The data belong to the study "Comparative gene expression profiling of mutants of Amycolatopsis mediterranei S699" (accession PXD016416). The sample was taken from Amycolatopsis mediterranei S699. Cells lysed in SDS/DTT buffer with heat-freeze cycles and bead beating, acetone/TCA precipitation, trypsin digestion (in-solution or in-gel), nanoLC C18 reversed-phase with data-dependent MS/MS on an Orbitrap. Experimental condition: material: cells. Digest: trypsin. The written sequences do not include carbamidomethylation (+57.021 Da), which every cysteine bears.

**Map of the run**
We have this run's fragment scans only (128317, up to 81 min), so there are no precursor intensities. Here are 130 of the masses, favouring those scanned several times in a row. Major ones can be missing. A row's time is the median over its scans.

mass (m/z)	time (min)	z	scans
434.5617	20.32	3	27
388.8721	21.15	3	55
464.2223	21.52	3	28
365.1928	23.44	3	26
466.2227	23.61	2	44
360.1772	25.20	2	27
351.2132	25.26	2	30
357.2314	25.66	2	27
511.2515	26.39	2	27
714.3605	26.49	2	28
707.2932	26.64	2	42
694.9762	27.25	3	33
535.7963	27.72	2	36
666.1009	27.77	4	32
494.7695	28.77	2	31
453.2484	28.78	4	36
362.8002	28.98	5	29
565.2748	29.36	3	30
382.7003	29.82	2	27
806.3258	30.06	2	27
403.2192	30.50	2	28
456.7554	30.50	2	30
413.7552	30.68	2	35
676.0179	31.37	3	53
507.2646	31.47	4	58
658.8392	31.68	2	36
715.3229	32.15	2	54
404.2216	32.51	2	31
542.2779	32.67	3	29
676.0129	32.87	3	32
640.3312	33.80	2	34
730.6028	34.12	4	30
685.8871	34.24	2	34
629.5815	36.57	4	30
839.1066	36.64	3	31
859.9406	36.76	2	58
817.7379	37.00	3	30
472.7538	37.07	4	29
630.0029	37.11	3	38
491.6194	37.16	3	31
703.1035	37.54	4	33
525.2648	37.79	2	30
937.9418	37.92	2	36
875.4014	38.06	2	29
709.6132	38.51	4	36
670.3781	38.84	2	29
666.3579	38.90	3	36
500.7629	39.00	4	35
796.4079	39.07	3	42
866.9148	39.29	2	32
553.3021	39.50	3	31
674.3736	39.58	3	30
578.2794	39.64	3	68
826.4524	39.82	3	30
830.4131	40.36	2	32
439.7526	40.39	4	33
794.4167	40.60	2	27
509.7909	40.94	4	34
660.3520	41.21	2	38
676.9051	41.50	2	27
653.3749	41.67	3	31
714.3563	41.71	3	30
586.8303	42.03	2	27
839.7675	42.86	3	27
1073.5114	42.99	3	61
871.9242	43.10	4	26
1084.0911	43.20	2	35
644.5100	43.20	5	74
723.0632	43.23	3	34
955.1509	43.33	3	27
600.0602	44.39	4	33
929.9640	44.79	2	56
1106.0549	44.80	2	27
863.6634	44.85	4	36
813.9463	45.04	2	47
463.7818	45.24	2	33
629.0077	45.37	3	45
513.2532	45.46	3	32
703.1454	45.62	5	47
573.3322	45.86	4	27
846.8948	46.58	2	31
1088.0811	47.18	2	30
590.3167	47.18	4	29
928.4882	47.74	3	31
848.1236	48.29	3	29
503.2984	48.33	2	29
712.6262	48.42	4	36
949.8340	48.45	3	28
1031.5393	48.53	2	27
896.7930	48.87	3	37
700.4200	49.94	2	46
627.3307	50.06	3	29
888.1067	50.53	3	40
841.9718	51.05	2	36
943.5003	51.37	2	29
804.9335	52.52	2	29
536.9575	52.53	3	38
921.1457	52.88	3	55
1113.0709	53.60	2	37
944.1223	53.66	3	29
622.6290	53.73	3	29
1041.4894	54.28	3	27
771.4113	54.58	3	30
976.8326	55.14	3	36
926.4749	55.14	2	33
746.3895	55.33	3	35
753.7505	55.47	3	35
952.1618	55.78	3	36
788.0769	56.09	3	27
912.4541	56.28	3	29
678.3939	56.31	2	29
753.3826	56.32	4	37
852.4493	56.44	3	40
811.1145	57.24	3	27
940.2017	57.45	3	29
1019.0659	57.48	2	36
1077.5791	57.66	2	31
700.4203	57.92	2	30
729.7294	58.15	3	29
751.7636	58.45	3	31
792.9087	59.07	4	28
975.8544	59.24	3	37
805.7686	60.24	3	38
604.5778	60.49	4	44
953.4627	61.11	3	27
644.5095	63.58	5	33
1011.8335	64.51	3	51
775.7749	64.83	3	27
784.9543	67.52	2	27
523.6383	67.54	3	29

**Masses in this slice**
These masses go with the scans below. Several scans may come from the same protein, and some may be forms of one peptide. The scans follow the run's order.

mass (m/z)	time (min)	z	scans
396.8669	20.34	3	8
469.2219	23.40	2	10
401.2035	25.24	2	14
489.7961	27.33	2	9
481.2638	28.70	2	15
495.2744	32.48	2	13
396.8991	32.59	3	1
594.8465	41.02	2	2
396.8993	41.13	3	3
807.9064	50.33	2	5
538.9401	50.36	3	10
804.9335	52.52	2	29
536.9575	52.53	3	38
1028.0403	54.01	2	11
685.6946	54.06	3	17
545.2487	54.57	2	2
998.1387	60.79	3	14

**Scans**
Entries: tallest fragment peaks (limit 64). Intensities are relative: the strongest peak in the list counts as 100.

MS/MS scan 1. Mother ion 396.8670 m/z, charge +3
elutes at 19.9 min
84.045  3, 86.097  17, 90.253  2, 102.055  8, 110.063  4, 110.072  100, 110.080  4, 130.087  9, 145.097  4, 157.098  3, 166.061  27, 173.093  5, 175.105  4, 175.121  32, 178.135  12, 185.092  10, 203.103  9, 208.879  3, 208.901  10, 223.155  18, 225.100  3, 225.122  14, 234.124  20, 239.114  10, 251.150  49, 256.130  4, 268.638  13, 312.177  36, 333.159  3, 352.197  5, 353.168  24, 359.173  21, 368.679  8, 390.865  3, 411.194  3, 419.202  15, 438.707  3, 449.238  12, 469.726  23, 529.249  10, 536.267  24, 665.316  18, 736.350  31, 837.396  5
Possible identities: {"LHTTAESHHR": "99%"}
Source protein: Pyrophosphate--fructose 6-phosphate 1-phosphotransferase (pfp, Q9AGC0)
Interpreted peaks:
* 84.05 = Imm-E-18
* 86.10 = Imm-L/I
* 102.06 = Imm-E
* 110.07 = Imm-H
* 145.10 = int. TA-28
* 173.09 = int. TA
* 175.12 = y1
* 185.09 = int. TT-18
* 203.10 = int. TT
* 223.16 = a2
* 225.10 = int. SH
* 225.12 = y3^2+
* 239.11 = int. HT
* 251.15 = b2
* 268.64 = y4^2+
* 312.18 = y2
* 333.16 = y5^2+
* 352.20 = b3
* 359.17 = y9^3+
* 368.68 = y6^2+
* 390.87 = precursor-18^3+
* 419.20 = y7^2+
* 449.24 = y3
* 469.73 = y8^2+
* 529.25 = y9-18^2+
* 536.27 = y4
* 665.32 = y5
* 736.35 = y6
* 837.40 = y7

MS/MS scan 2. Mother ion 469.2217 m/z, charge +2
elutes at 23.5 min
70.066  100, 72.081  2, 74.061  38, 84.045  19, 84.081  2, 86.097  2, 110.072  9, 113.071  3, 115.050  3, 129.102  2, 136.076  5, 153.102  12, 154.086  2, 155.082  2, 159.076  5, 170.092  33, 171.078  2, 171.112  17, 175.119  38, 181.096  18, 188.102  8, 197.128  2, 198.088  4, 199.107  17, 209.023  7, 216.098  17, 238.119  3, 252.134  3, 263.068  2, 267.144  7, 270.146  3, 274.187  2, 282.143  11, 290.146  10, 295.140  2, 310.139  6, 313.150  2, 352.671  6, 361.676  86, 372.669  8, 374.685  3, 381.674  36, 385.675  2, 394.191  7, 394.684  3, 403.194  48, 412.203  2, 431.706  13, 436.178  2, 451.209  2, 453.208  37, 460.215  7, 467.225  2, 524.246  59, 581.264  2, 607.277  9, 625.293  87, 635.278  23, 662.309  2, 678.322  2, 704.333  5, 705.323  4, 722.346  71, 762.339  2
Possible identities: {"GGTPTAYDR": "99%"}
Source protein: Pyrophosphate--fructose 6-phosphate 1-phosphotransferase (pfp, Q9AGC0)
Interpreted peaks:
* 70.07 = Imm-P
* 74.06 = Imm-T
* 115.05 = b2
* 136.08 = Imm-Y
* 159.08 = int. GT
* 171.11 = int. TP-28
* 175.12 = y1
* 181.10 = int. TP-18
* 188.10 = a3
* 198.09 = b3-18
* 199.11 = int. TP
* 216.10 = b3
* 252.13 = int. PTA-18
* 270.15 = int. PTA
* 290.15 = y2
* 295.14 = b4-18
* 313.15 = b4
* 352.67 = y6-18^2+
* 361.68 = y6^2+
* 403.19 = y7-18^2+
* 412.20 = y7^2+
* 431.71 = y8-18^2+
* 436.18 = y3-17
* 453.21 = y3
* 460.22 = precursor-18^2+
* 467.23 = b6-18
* 524.25 = y4
* 607.28 = y5-18
* 625.29 = y5
* 704.33 = y6-18
* 705.32 = y6-17
* 722.35 = y6

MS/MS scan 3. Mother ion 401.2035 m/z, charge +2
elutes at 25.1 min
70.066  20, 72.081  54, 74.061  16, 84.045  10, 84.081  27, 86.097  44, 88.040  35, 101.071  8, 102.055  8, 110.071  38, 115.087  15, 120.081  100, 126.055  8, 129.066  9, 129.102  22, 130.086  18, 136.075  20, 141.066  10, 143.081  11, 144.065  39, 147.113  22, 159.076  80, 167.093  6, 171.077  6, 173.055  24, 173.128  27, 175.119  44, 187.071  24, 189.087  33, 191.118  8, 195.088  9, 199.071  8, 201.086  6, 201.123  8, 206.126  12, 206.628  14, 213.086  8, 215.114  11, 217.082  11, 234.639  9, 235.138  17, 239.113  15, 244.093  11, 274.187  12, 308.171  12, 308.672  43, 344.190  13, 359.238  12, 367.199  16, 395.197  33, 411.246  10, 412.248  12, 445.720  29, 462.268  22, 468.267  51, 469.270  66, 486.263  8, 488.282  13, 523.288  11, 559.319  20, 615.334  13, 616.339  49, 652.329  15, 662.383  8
Possible identities: {"DAFGHVR": "98%"}
Source protein: Pyrophosphate--fructose 6-phosphate 1-phosphotransferase (pfp, Q9AGC0)
Interpreted peaks:
* 72.08 = Imm-V
* 88.04 = a1
* 110.07 = Imm-H
* 120.08 = Imm-F
* 159.08 = a2
* 175.12 = y1
* 187.07 = b2
* 234.64 = y4^2+
* 274.19 = y2
* 308.17 = y5^2+
* 411.25 = y3
* 468.27 = y4
* 615.33 = y5

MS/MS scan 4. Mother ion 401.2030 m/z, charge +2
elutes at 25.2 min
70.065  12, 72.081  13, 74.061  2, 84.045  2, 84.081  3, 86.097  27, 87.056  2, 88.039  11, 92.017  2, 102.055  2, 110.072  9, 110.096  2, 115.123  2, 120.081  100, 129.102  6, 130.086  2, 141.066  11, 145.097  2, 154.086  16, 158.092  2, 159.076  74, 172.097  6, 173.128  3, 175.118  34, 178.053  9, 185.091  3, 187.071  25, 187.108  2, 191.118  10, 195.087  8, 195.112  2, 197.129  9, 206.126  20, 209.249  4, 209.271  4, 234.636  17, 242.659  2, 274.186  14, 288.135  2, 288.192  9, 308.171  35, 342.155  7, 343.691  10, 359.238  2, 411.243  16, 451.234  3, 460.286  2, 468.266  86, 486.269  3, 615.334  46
Same precursor as scan 3 and at about the same time. Shared peaks include that scan's b2, y1, y2, y3, y4, y4^2+, y5 and y5^2+.
Possible identities: {"DAFGHVR": "99%"}
Source protein: Pyrophosphate--fructose 6-phosphate 1-phosphotransferase (pfp, Q9AGC0)
Interpreted peaks:
* 72.08 = Imm-V
* 88.04 = a1
* 110.07 = Imm-H
* 120.08 = Imm-F
* 158.09 = y1-17
* 159.08 = a2
* 175.12 = y1
* 187.07 = b2
* 195.09 = int. GH
* 234.64 = y4^2+
* 274.19 = y2
* 308.17 = y5^2+
* 342.16 = int. FGH
* 343.69 = y6^2+
* 411.24 = y3
* 451.23 = y4-17
* 468.27 = y4
* 615.33 = y5

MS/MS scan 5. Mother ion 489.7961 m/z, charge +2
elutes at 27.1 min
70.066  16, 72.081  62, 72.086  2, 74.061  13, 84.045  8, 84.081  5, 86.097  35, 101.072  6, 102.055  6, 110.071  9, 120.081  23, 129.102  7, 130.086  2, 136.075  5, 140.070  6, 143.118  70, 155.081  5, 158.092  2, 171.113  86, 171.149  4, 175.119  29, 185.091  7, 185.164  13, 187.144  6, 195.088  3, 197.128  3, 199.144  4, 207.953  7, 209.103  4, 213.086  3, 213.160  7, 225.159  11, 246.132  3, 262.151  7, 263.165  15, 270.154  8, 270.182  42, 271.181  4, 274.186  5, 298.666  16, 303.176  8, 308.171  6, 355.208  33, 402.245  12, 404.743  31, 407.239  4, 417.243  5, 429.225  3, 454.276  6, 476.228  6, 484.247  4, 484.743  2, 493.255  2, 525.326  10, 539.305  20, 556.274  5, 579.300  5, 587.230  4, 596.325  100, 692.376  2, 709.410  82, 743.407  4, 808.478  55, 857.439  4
Possible identities: {"AVVLGHVQR": "99%"}
Source protein: Pyrophosphate--fructose 6-phosphate 1-phosphotransferase (pfp, Q9AGC0)
Interpreted peaks:
* 72.08 = Imm-V
* 84.05 = Imm-Q-17
* 86.10 = Imm-L/I
* 101.07 = Imm-Q
* 110.07 = Imm-H
* 143.12 = a2
* 158.09 = y1-17
* 171.11 = b2
* 171.15 = int. VV-28
* 175.12 = y1
* 185.16 = int. VL-28
* 195.09 = int. GH
* 199.14 = int. VV
* 213.16 = int. VL
* 270.15 = y4^2+
* 270.18 = b3
* 298.67 = y5^2+
* 303.18 = y2
* 308.17 = int. LGH
* 355.21 = y6^2+
* 402.25 = y3
* 404.74 = y7^2+
* 407.24 = int. VLGH
* 454.28 = y8^2+
* 539.31 = y4
* 579.30 = y5-17
* 596.33 = y5
* 692.38 = y6-17
* 709.41 = y6
* 808.48 = y7

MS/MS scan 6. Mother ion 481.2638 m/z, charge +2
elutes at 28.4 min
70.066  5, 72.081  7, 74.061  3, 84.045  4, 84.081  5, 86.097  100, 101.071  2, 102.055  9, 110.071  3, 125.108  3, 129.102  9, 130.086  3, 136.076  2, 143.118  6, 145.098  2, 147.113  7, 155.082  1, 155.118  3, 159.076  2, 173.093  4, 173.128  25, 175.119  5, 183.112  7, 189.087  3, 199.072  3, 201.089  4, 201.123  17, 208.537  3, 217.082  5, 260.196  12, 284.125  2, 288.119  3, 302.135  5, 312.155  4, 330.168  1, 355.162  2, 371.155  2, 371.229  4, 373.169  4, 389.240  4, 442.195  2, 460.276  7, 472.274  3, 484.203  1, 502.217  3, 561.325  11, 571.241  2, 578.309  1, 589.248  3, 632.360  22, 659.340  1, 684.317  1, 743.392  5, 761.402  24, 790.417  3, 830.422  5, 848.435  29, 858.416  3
Possible identities: {"LSEATAELK": "99%"}
Source protein: Pyrophosphate--fructose 6-phosphate 1-phosphotransferase (pfp, Q9AGC0)
Interpreted peaks:
* 74.06 = Imm-T
* 84.05 = Imm-E-18
* 84.08 = Imm-K-17
* 86.10 = Imm-L/I
* 102.06 = Imm-E
* 129.10 = y1-18
* 130.09 = y1-17
* 145.10 = int. AT-28
* 147.11 = y1
* 155.08 = int. AT-18
* 173.09 = int. AT
* 173.13 = a2
* 183.11 = b2-18
* 189.09 = int. SE-28
* 199.07 = int. SE-18
* 201.09 = int. EA
* 201.12 = b2
* 217.08 = int. SE
* 260.20 = y2
* 284.13 = int. EAT-18
* 288.12 = int. SEA
* 302.14 = int. EAT
* 312.16 = b3-18
* 330.17 = b3
* 371.23 = y3-18
* 373.17 = int. EATA
* 389.24 = y3
* 460.28 = y4
* 561.33 = y5
* 632.36 = y6
* 684.32 = b7-18
* 743.39 = y7-18
* 761.40 = y7
* 830.42 = y8-18
* 848.44 = y8

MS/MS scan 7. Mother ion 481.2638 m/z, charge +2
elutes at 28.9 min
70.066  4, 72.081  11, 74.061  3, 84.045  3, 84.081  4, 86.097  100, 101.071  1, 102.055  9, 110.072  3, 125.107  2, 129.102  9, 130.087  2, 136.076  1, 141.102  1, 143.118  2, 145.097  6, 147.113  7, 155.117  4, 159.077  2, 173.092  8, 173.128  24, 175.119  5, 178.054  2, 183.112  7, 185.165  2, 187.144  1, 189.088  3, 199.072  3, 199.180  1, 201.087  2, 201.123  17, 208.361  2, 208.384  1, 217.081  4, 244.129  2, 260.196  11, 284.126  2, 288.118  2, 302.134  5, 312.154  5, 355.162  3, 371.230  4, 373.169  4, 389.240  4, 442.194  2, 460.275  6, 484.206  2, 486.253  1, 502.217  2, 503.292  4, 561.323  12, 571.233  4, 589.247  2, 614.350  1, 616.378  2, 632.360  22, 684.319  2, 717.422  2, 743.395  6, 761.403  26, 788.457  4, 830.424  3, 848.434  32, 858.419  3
Same precursor as scan 6 and at about the same time. The peaks in common include that scan's y1, y2, y3, y4, y5, y6, y7 and y8.
Possible identities: {"LSEATAELK": "99%"}
Source protein: Pyrophosphate--fructose 6-phosphate 1-phosphotransferase (pfp, Q9AGC0)
Interpreted peaks:
* 74.06 = Imm-T
* 84.05 = Imm-E-18
* 84.08 = Imm-K-17
* 86.10 = Imm-L/I
* 102.06 = Imm-E
* 129.10 = y1-18
* 130.09 = y1-17
* 145.10 = int. AT-28
* 147.11 = y1
* 173.09 = int. AT
* 173.13 = a2
* 183.11 = b2-18
* 189.09 = int. SE-28
* 199.07 = int. SE-18
* 201.09 = int. EA
* 201.12 = b2
* 217.08 = int. SE
* 244.13 = int. ATA
* 260.20 = y2
* 284.13 = int. EAT-18
* 288.12 = int. SEA
* 302.13 = int. EAT
* 312.15 = b3-18
* 371.23 = y3-18
* 373.17 = int. EATA
* 389.24 = y3
* 460.28 = y4
* 561.32 = y5
* 614.35 = y6-18
* 632.36 = y6
* 684.32 = b7-18
* 743.40 = y7-18
* 761.40 = y7
* 830.42 = y8-18
* 848.43 = y8

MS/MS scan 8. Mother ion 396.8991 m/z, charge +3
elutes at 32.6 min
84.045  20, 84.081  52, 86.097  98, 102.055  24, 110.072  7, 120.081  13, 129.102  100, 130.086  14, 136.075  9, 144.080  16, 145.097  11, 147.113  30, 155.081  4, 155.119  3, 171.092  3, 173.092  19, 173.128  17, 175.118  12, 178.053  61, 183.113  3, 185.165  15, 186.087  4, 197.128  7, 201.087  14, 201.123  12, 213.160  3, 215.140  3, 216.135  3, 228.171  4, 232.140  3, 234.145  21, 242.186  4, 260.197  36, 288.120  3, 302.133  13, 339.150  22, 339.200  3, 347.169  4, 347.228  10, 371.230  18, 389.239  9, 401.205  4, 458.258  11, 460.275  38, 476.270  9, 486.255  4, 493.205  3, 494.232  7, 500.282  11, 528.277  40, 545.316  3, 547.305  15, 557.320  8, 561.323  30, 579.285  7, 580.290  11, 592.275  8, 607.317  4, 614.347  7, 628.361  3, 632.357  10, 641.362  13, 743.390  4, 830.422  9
Relative to scan 6, the neutral mass is about 227.16 Da heavier. Shared peaks include that scan's y1, y2, y3, y4, y5 and y6. Moved by the same mass: scan 6's b3 to 557.32 (b5 here).
Possible identities: {"VKLSEATAELK": "99%"}
Source protein: Pyrophosphate--fructose 6-phosphate 1-phosphotransferase (pfp, Q9AGC0)
Interpreted peaks:
* 84.05 = Imm-E-18
* 84.08 = Imm-K-17
* 86.10 = Imm-L/I
* 102.06 = Imm-E
* 129.10 = y1-18
* 130.09 = y1-17
* 147.11 = y1
* 228.17 = b2
* 242.19 = y2-18
* 260.20 = y2
* 288.12 = int. SEA
* 302.13 = int. EAT
* 371.23 = y3-18
* 389.24 = y3
* 401.21 = int. LSEA
* 458.26 = int. KLSE
* 460.28 = y4
* 545.32 = y10^2+
* 557.32 = b5
* 561.32 = y5
* 614.35 = y6-18
* 628.36 = b6
* 632.36 = y6
* 743.39 = y7-18
* 830.42 = y8-18

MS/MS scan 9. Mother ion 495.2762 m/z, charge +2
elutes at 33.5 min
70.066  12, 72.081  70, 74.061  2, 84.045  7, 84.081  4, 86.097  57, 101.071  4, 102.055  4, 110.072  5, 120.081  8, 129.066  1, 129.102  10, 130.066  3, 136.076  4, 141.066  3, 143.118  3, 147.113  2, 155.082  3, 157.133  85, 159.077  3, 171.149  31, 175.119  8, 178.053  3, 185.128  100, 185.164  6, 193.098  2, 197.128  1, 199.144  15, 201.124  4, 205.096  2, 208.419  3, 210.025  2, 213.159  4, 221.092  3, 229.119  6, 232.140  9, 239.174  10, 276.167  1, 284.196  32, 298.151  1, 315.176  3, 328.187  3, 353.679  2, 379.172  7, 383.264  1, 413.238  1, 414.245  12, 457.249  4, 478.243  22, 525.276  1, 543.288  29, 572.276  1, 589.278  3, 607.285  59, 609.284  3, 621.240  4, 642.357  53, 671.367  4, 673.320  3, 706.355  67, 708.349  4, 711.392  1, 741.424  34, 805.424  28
Possible identities: {"ALVVEVM(ox)GR": "99%"}
Source protein: Pyrophosphate--fructose 6-phosphate 1-phosphotransferase (pfp, Q9AGC0)
Interpreted peaks:
* 72.08 = Imm-V
* 84.05 = Imm-E-18
* 86.10 = Imm-L/I
* 102.06 = Imm-E
* 157.13 = a2
* 171.15 = int. VV-28
* 175.12 = y1
* 185.13 = b2
* 185.16 = int. LV-28
* 199.14 = int. VV
* 201.12 = int. VE-28
* 213.16 = int. LV
* 229.12 = int. VE
* 232.14 = y2
* 284.20 = b3
* 315.18 = y3-64
* 328.19 = int. VVE
* 353.68 = y6^2+
* 379.17 = y3
* 383.26 = b4
* 414.25 = y4-64
* 478.24 = y4
* 543.29 = y5-64
* 589.28 = y5-18
* 607.29 = y5
* 642.36 = y6-64
* 706.36 = y6
* 741.42 = y7-64
* 805.42 = y7

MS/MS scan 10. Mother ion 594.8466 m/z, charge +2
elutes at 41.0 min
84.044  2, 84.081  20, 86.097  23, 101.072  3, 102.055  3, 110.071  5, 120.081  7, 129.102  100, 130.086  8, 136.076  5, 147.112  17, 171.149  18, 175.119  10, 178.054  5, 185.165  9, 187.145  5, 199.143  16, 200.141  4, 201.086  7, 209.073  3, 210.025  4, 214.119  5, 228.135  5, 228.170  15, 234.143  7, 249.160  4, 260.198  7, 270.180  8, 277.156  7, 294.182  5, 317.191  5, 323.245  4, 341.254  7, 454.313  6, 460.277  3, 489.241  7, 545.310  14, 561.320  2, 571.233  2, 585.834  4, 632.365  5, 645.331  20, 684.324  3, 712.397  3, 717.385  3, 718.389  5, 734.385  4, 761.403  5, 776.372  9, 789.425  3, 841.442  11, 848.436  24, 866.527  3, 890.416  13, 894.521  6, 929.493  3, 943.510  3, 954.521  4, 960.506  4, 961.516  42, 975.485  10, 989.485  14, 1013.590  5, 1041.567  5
Same neutral mass as scan 8, in a different charge state, but 8 min later. The peaks in common include scan 8's b2, y1, y2, y4, y5, y6 and y10^2+.
Possible identities: {"VKLSEATAELK": "99%"}
Source protein: Pyrophosphate--fructose 6-phosphate 1-phosphotransferase (pfp, Q9AGC0)
Interpreted peaks:
* 84.04 = Imm-E-18
* 84.08 = Imm-K-17
* 86.10 = Imm-L/I
* 102.06 = Imm-E
* 129.10 = y1-18
* 130.09 = y1-17
* 147.11 = y1
* 228.17 = b2
* 260.20 = y2
* 323.25 = b3-18
* 341.25 = b3
* 460.28 = y4
* 545.31 = y10^2+
* 561.32 = y5
* 585.83 = precursor-18^2+
* 632.37 = y6
* 761.40 = y7
* 848.44 = y8
* 929.49 = b9
* 943.51 = y9-18
* 961.52 = y9

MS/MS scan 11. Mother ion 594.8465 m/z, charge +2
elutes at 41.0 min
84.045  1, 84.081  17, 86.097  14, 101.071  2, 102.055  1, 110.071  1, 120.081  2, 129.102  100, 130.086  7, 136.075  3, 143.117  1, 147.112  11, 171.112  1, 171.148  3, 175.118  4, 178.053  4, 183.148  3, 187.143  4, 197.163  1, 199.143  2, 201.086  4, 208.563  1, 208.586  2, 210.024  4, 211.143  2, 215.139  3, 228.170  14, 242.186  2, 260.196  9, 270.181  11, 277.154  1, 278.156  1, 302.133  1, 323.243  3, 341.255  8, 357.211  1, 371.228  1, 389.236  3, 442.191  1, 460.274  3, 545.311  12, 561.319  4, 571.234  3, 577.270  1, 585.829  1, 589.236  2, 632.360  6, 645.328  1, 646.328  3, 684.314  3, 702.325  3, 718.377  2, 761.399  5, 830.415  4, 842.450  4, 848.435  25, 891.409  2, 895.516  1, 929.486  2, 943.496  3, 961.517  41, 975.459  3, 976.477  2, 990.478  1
Same precursor as scan 10 and at about the same time. Recurring here: scan 10's y2, y4, y5, y6, y7, y8, y9 and y10^2+.
Possible identities: {"VKLSEATAELK": "99%"}
Source protein: Pyrophosphate--fructose 6-phosphate 1-phosphotransferase (pfp, Q9AGC0)
Interpreted peaks:
* 84.05 = Imm-E-18
* 84.08 = Imm-K-17
* 86.10 = Imm-L/I
* 102.06 = Imm-E
* 129.10 = y1-18
* 130.09 = y1-17
* 147.11 = y1
* 201.09 = int. EA
* 211.14 = b2-17
* 228.17 = b2
* 242.19 = y2-18
* 260.20 = y2
* 302.13 = int. EAT
* 323.24 = b3-18
* 341.26 = b3
* 371.23 = y3-18
* 389.24 = y3
* 460.27 = y4
* 545.31 = y10^2+
* 561.32 = y5
* 632.36 = y6
* 761.40 = y7
* 830.42 = y8-18
* 848.44 = y8
* 929.49 = b9
* 943.50 = y9-18
* 961.52 = y9

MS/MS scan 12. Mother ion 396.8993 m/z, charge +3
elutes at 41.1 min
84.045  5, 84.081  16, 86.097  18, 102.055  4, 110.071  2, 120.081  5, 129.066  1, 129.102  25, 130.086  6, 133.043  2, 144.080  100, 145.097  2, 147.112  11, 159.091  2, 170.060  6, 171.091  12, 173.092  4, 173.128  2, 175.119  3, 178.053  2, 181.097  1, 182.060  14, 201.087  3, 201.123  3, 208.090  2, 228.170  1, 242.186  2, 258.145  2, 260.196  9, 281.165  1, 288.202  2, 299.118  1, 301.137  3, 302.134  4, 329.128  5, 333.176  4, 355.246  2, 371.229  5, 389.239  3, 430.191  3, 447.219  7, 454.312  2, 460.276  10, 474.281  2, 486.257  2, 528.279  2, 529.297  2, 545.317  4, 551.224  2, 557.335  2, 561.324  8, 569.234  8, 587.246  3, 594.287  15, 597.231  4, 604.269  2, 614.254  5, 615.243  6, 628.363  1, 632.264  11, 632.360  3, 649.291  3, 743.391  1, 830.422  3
Same precursor as scan 8, but 9 min later. The peaks in common include that scan's b2, b6, y1, y2, y3, y4, y5 and y6.
Possible identities: {"VKLSEATAELK": "99%"}
Source protein: Pyrophosphate--fructose 6-phosphate 1-phosphotransferase (pfp, Q9AGC0)
Interpreted peaks:
* 84.05 = Imm-E-18
* 84.08 = Imm-K-17
* 86.10 = Imm-L/I
* 102.06 = Imm-E
* 129.10 = y1-18
* 130.09 = y1-17
* 147.11 = y1
* 228.17 = b2
* 242.19 = y2-18
* 260.20 = y2
* 281.17 = y5^2+
* 302.13 = int. EAT
* 371.23 = y3-18
* 389.24 = y3
* 460.28 = y4
* 561.32 = y5
* 628.36 = b6
* 632.36 = y6
* 743.39 = y7-18
* 830.42 = y8-18

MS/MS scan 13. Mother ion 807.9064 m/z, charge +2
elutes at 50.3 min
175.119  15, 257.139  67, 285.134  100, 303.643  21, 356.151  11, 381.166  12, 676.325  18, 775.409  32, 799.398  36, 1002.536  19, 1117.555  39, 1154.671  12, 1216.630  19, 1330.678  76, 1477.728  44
Possible identities: {"HFNVDQVVSWVER": "99%"}
Source protein: Pyrophosphate--fructose 6-phosphate 1-phosphotransferase (pfp, Q9AGC0)
Interpreted peaks:
* 175.12 = y1
* 257.14 = a2
* 285.13 = b2
* 381.17 = b3-18
* 775.41 = y6
* 799.40 = precursor-17^2+
* 1002.54 = y8
* 1117.56 = y9
* 1216.63 = y10
* 1330.68 = y11
* 1477.73 = y12

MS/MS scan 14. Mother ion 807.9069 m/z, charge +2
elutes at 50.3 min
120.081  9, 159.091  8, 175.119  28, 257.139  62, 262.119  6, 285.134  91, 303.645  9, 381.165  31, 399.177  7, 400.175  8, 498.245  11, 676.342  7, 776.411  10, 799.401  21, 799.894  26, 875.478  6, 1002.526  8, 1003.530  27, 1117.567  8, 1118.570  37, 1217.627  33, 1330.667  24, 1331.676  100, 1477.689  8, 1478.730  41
The same precursor as scan 13 and at about the same time. Recurring here: scan 13's b2, y1, y8, y9 and y11.
Possible identities: {"HFNVDQVVSWVER": "99%"}
Source protein: Pyrophosphate--fructose 6-phosphate 1-phosphotransferase (pfp, Q9AGC0)
Interpreted peaks:
* 120.08 = Imm-F
* 159.09 = Imm-W
* 175.12 = y1
* 257.14 = a2
* 262.12 = int. FN
* 285.13 = b2
* 381.17 = b3-18
* 399.18 = b3
* 498.25 = b4
* 676.34 = y5
* 799.40 = precursor-17^2+
* 1002.53 = y8
* 1117.57 = y9
* 1330.67 = y11

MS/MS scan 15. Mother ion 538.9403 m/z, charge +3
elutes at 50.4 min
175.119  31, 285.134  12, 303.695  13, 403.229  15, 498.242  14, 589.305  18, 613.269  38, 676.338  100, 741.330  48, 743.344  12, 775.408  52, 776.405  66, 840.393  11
The same neutral mass as scan 14, in a different charge state and at about the same time. The peaks in common include scan 14's b2, b4, y1 and y5.
Possible identities: {"HFNVDQVVSWVER": "99%"}
Source protein: Pyrophosphate--fructose 6-phosphate 1-phosphotransferase (pfp, Q9AGC0)
Interpreted peaks:
* 175.12 = y1
* 285.13 = b2
* 403.23 = y3
* 498.24 = b4
* 589.31 = y4
* 613.27 = b5
* 676.34 = y5
* 741.33 = b6
* 775.41 = y6
* 840.39 = b7

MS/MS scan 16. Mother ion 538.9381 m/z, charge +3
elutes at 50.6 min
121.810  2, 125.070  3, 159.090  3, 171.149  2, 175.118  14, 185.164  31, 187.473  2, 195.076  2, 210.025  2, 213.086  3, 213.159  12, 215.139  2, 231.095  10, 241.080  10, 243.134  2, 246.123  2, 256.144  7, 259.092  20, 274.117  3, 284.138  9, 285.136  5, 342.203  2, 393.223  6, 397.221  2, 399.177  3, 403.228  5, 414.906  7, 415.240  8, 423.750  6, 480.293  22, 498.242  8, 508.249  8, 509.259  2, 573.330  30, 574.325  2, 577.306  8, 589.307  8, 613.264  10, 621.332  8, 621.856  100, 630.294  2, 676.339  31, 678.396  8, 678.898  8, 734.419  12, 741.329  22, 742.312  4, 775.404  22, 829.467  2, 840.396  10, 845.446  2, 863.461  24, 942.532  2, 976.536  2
The same neutral mass as scan 13, in a different charge state and at about the same time. Recurring here: that scan's b2, y1 and y6.
Possible identities: {"HFNVDQVVSWVER": "99%"}
Source protein: Pyrophosphate--fructose 6-phosphate 1-phosphotransferase (pfp, Q9AGC0)
Interpreted peaks:
* 159.09 = Imm-W
* 175.12 = y1
* 285.14 = b2
* 399.18 = b3
* 403.23 = y3
* 498.24 = b4
* 589.31 = y4
* 676.34 = y5
* 741.33 = b6
* 775.40 = y6
* 840.40 = b7
Probable co-eluting peptide: VIELIDAFR, charge 2, m/z 538.31; its peaks: b2 213.16, b3 342.20, y3 393.22, y4 508.25, y5 621.33, y6 734.42, y7 863.46, y8 976.54

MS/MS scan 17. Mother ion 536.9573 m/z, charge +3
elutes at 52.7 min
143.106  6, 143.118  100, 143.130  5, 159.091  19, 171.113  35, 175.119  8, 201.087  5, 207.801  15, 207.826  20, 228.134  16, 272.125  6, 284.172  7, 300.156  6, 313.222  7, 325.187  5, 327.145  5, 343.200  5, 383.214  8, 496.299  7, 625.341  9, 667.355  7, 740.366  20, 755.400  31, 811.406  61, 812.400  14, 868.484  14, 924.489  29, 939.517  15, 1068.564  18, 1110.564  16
Possible identities: {"LGGIGTWLADEIAHR": "99%"}
Source protein: Pyrophosphate--fructose 6-phosphate 1-phosphotransferase (pfp, Q9AGC0)
Interpreted peaks:
* 143.12 = a2
* 159.09 = Imm-W
* 171.11 = b2
* 175.12 = y1
* 228.13 = b3
* 383.21 = y3
* 496.30 = y4
* 625.34 = y5
* 667.36 = b7-18
* 740.37 = y6
* 811.41 = y7
* 924.49 = y8
* 1110.56 = y9
Probable co-eluting peptide: GIEAAVEAITEQLHK, charge 3, m/z 536.96; its peaks: y2 284.17, b3 300.16, y6 755.40, y7 868.48, y9 1068.56

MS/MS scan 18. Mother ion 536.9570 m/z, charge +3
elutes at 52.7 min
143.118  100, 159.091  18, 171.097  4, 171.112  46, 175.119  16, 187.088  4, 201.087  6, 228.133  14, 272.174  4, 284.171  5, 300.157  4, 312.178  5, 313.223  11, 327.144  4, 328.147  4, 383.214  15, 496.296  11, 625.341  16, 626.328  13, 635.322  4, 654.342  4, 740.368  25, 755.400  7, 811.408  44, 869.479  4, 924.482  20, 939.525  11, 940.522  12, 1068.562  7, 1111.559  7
The same precursor as scan 17 and at about the same time. Recurring here: scan 17's b3, y1, y3, y4, y5, y6, y7 and y8.
Possible identities: {"LGGIGTWLADEIAHR": "99%"}
Source protein: Pyrophosphate--fructose 6-phosphate 1-phosphotransferase (pfp, Q9AGC0)
Interpreted peaks:
* 143.12 = a2
* 159.09 = Imm-W
* 171.11 = b2
* 175.12 = y1
* 228.13 = b3
* 312.18 = y2
* 383.21 = y3
* 496.30 = y4
* 625.34 = y5
* 740.37 = y6
* 811.41 = y7
* 869.48 = b9
* 924.48 = y8
Probable co-eluting peptide: GIEAAVEAITEQLHK, charge 3, m/z 536.96; its peaks: y2 284.17, b3 300.16, y6 755.40, y8 939.53, y9 1068.56

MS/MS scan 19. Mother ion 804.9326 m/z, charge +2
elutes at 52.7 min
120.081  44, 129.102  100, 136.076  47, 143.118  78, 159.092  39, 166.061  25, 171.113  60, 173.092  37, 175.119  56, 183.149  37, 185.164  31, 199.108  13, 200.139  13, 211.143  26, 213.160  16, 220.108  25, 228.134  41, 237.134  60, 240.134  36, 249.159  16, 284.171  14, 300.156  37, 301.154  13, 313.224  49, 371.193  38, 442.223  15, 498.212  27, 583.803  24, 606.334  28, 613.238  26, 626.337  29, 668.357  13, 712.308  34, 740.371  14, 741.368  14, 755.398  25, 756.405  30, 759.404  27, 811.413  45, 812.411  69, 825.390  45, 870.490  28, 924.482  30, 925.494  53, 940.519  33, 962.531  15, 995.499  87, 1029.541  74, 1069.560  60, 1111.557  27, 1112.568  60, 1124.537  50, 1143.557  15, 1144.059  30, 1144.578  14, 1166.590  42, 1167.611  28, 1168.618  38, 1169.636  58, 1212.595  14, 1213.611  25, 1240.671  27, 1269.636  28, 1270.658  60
The same neutral mass as scan 17, at another charge and at about the same time. The peaks in common include that scan's b2, b3, y1, y6, y7 and y8.
Possible identities: {"LGGIGTWLADEIAHR": "80%", "GIEAAVEAITEQLHK": "5%", "none of these": "15%"}
Source protein: Pyrophosphate--fructose 6-phosphate 1-phosphotransferase (pfp, Q9AGC0), if the peptide is right
Interpreted peaks for the leading candidate:
* 143.12 = a2
* 159.09 = Imm-W
* 171.11 = b2
* 175.12 = y1
* 200.14 = a3
* 228.13 = b3
* 740.37 = y6
* 811.41 = y7
* 924.48 = y8

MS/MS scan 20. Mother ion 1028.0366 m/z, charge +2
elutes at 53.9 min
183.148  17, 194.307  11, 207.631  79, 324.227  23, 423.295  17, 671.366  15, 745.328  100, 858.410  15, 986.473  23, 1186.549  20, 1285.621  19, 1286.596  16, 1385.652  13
Possible identities: {"EFAPIIVVAEGALPEGGEEK": "90%"}
Source protein: Pyrophosphate--fructose 6-phosphate 1-phosphotransferase (pfp, Q9AGC0)
Interpreted peaks:
* 324.23 = int. PII
* 423.30 = int. PIIV
* 671.37 = b6
* 745.33 = y7
* 858.41 = y8
* 986.47 = y10
* 1186.55 = y12
* 1285.62 = y13

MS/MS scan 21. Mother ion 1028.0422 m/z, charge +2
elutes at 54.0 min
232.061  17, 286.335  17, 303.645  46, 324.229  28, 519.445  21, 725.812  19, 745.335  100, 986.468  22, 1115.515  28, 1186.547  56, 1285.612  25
Same precursor as scan 20 and at about the same time. The peaks in common include that scan's y7, y10, y12 and y13.
Possible identities: {"EFAPIIVVAEGALPEGGEEK": "90%"}
Source protein: Pyrophosphate--fructose 6-phosphate 1-phosphotransferase (pfp, Q9AGC0)
Interpreted peaks:
* 745.34 = y7
* 986.47 = y10
* 1115.52 = y11
* 1186.55 = y12
* 1285.61 = y13

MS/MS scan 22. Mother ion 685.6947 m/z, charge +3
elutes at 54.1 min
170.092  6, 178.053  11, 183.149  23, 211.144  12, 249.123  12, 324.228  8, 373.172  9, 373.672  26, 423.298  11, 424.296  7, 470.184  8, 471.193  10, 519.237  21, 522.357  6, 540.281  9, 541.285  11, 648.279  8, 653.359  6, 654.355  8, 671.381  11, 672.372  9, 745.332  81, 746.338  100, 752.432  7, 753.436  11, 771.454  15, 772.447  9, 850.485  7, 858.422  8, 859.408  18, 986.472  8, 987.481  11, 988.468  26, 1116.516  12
Same neutral mass as scan 20, at another charge and at about the same time. Recurring here: that scan's y7, y8 and y10.
Possible identities: {"EFAPIIVVAEGALPEGGEEK": "90%"}
Source protein: Pyrophosphate--fructose 6-phosphate 1-phosphotransferase (pfp, Q9AGC0)
Interpreted peaks:
* 249.12 = a2
* 324.23 = int. PII
* 373.17 = y7^2+
* 423.30 = int. PIIV
* 470.18 = int. PEGGE
* 519.24 = y5
* 540.28 = b5-18
* 648.28 = y6
* 653.36 = b6-18
* 745.33 = y7
* 752.43 = b7-18
* 858.42 = y8
* 986.47 = y10

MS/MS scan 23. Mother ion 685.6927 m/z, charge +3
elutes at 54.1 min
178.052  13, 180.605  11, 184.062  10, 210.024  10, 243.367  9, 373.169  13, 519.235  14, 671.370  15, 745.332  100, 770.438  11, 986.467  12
Same neutral mass as scan 20, in a different charge state and at about the same time. Recurring here: scan 20's b6, y7 and y10.
Possible identities: {"EFAPIIVVAEGALPEGGEEK": "90%"}
Source protein: Pyrophosphate--fructose 6-phosphate 1-phosphotransferase (pfp, Q9AGC0)
Interpreted peaks:
* 373.17 = y7^2+
* 519.24 = y5
* 671.37 = b6
* 745.33 = y7
* 770.44 = b7
* 986.47 = y10

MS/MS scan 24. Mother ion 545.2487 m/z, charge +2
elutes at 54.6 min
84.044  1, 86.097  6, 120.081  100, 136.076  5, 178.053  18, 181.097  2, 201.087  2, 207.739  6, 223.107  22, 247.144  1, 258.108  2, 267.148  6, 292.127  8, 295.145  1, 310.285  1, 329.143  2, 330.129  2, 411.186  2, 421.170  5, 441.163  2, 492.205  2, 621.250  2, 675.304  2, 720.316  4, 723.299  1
Possible identities: {"YQEAEVFFG": "99%"}
Source protein: Pyrophosphate--fructose 6-phosphate 1-phosphotransferase (pfp, Q9AGC0)
Interpreted peaks:
* 84.04 = Imm-E-18
* 120.08 = Imm-F
* 136.08 = Imm-Y
* 201.09 = int. EA
* 223.11 = y2
* 247.14 = int. VF
* 258.11 = int. QE
* 267.15 = int. FF-28
* 292.13 = b2
* 295.15 = int. FF
* 329.14 = int. QEA
* 330.13 = int. EAE
* 421.17 = b3
* 492.21 = b4
* 621.25 = b5
* 720.32 = b6

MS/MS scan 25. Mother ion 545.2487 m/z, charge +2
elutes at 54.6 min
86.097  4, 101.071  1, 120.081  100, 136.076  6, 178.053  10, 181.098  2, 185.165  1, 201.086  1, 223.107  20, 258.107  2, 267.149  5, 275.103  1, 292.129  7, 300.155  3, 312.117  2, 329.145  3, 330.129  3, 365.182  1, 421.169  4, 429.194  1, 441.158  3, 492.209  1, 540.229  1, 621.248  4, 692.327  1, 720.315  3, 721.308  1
Same precursor as scan 24 and at about the same time. The peaks in common include that scan's b2, b3, b4, b5, b6 and y2.
Possible identities: {"YQEAEVFFG": "99%"}
Source protein: Pyrophosphate--fructose 6-phosphate 1-phosphotransferase (pfp, Q9AGC0)
Interpreted peaks:
* 101.07 = Imm-Q
* 120.08 = Imm-F
* 136.08 = Imm-Y
* 201.09 = int. EA
* 223.11 = y2
* 258.11 = int. QE
* 275.10 = b2-17
* 292.13 = b2
* 300.16 = int. AEV
* 312.12 = int. EAE-18
* 329.15 = int. QEA
* 330.13 = int. EAE
* 421.17 = b3
* 429.19 = int. EAEV
* 492.21 = b4
* 621.25 = b5
* 692.33 = a6
* 720.32 = b6

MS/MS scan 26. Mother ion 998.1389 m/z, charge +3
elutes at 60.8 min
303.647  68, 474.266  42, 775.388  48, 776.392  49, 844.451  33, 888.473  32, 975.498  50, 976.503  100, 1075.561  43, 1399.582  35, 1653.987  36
Possible identities: {"TIDNDLGATDYTFGFDTAVSIATEAIDR": "60%", "none of these": "40%"}
Source protein: Pyrophosphate--fructose 6-phosphate 1-phosphotransferase (pfp, Q9AGC0), if the peptide is right
Interpreted peaks:
* 474.27 = y4
* 775.39 = y7
* 776.39 = y7 isotope
* 888.47 = y8
* 975.50 = y9

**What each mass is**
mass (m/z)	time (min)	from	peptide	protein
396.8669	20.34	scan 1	LHTTAESHHR	pfp
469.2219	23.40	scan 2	GGTPTAYDR	pfp
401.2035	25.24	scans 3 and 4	DAFGHVR	pfp
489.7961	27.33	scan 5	AVVLGHVQR	pfp
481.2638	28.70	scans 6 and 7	LSEATAELK	pfp
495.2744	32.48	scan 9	ALVVEVM(ox)GR	pfp
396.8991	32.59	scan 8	VKLSEATAELK	pfp
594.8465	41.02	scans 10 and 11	VKLSEATAELK	pfp
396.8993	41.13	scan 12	VKLSEATAELK	pfp
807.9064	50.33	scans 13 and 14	HFNVDQVVSWVER	pfp
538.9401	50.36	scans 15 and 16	HFNVDQVVSWVER	pfp
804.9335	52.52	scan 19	LGGIGTWLADEIAHR (uncertain)	pfp, if the peptide is right
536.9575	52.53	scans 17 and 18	LGGIGTWLADEIAHR	pfp
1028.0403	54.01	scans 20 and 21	EFAPIIVVAEGALPEGGEEK	pfp
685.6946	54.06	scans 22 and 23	EFAPIIVVAEGALPEGGEEK	pfp
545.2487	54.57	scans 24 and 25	YQEAEVFFG	pfp
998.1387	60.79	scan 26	TIDNDLGATDYTFGFDTAVSIATEAIDR (uncertain)	pfp, if the peptide is right

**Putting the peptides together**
- Scans 1, 2, 3, 4, 5, 6, 7, 8, 9, 10, 11, 12, 13, 14, 15, 16, 17, 18, 20, 21, 22, 23, 24 and 25: 11 peptides of Pyrophosphate--fructose 6-phosphate 1-phosphotransferase (pfp, Q9AGC0). These scans cover residues 153-171, 195-207, 212-231, 238-259, 266-283, 316-326 and 333-341 of its 341 residues. Scans 19 and 26 may belong here too.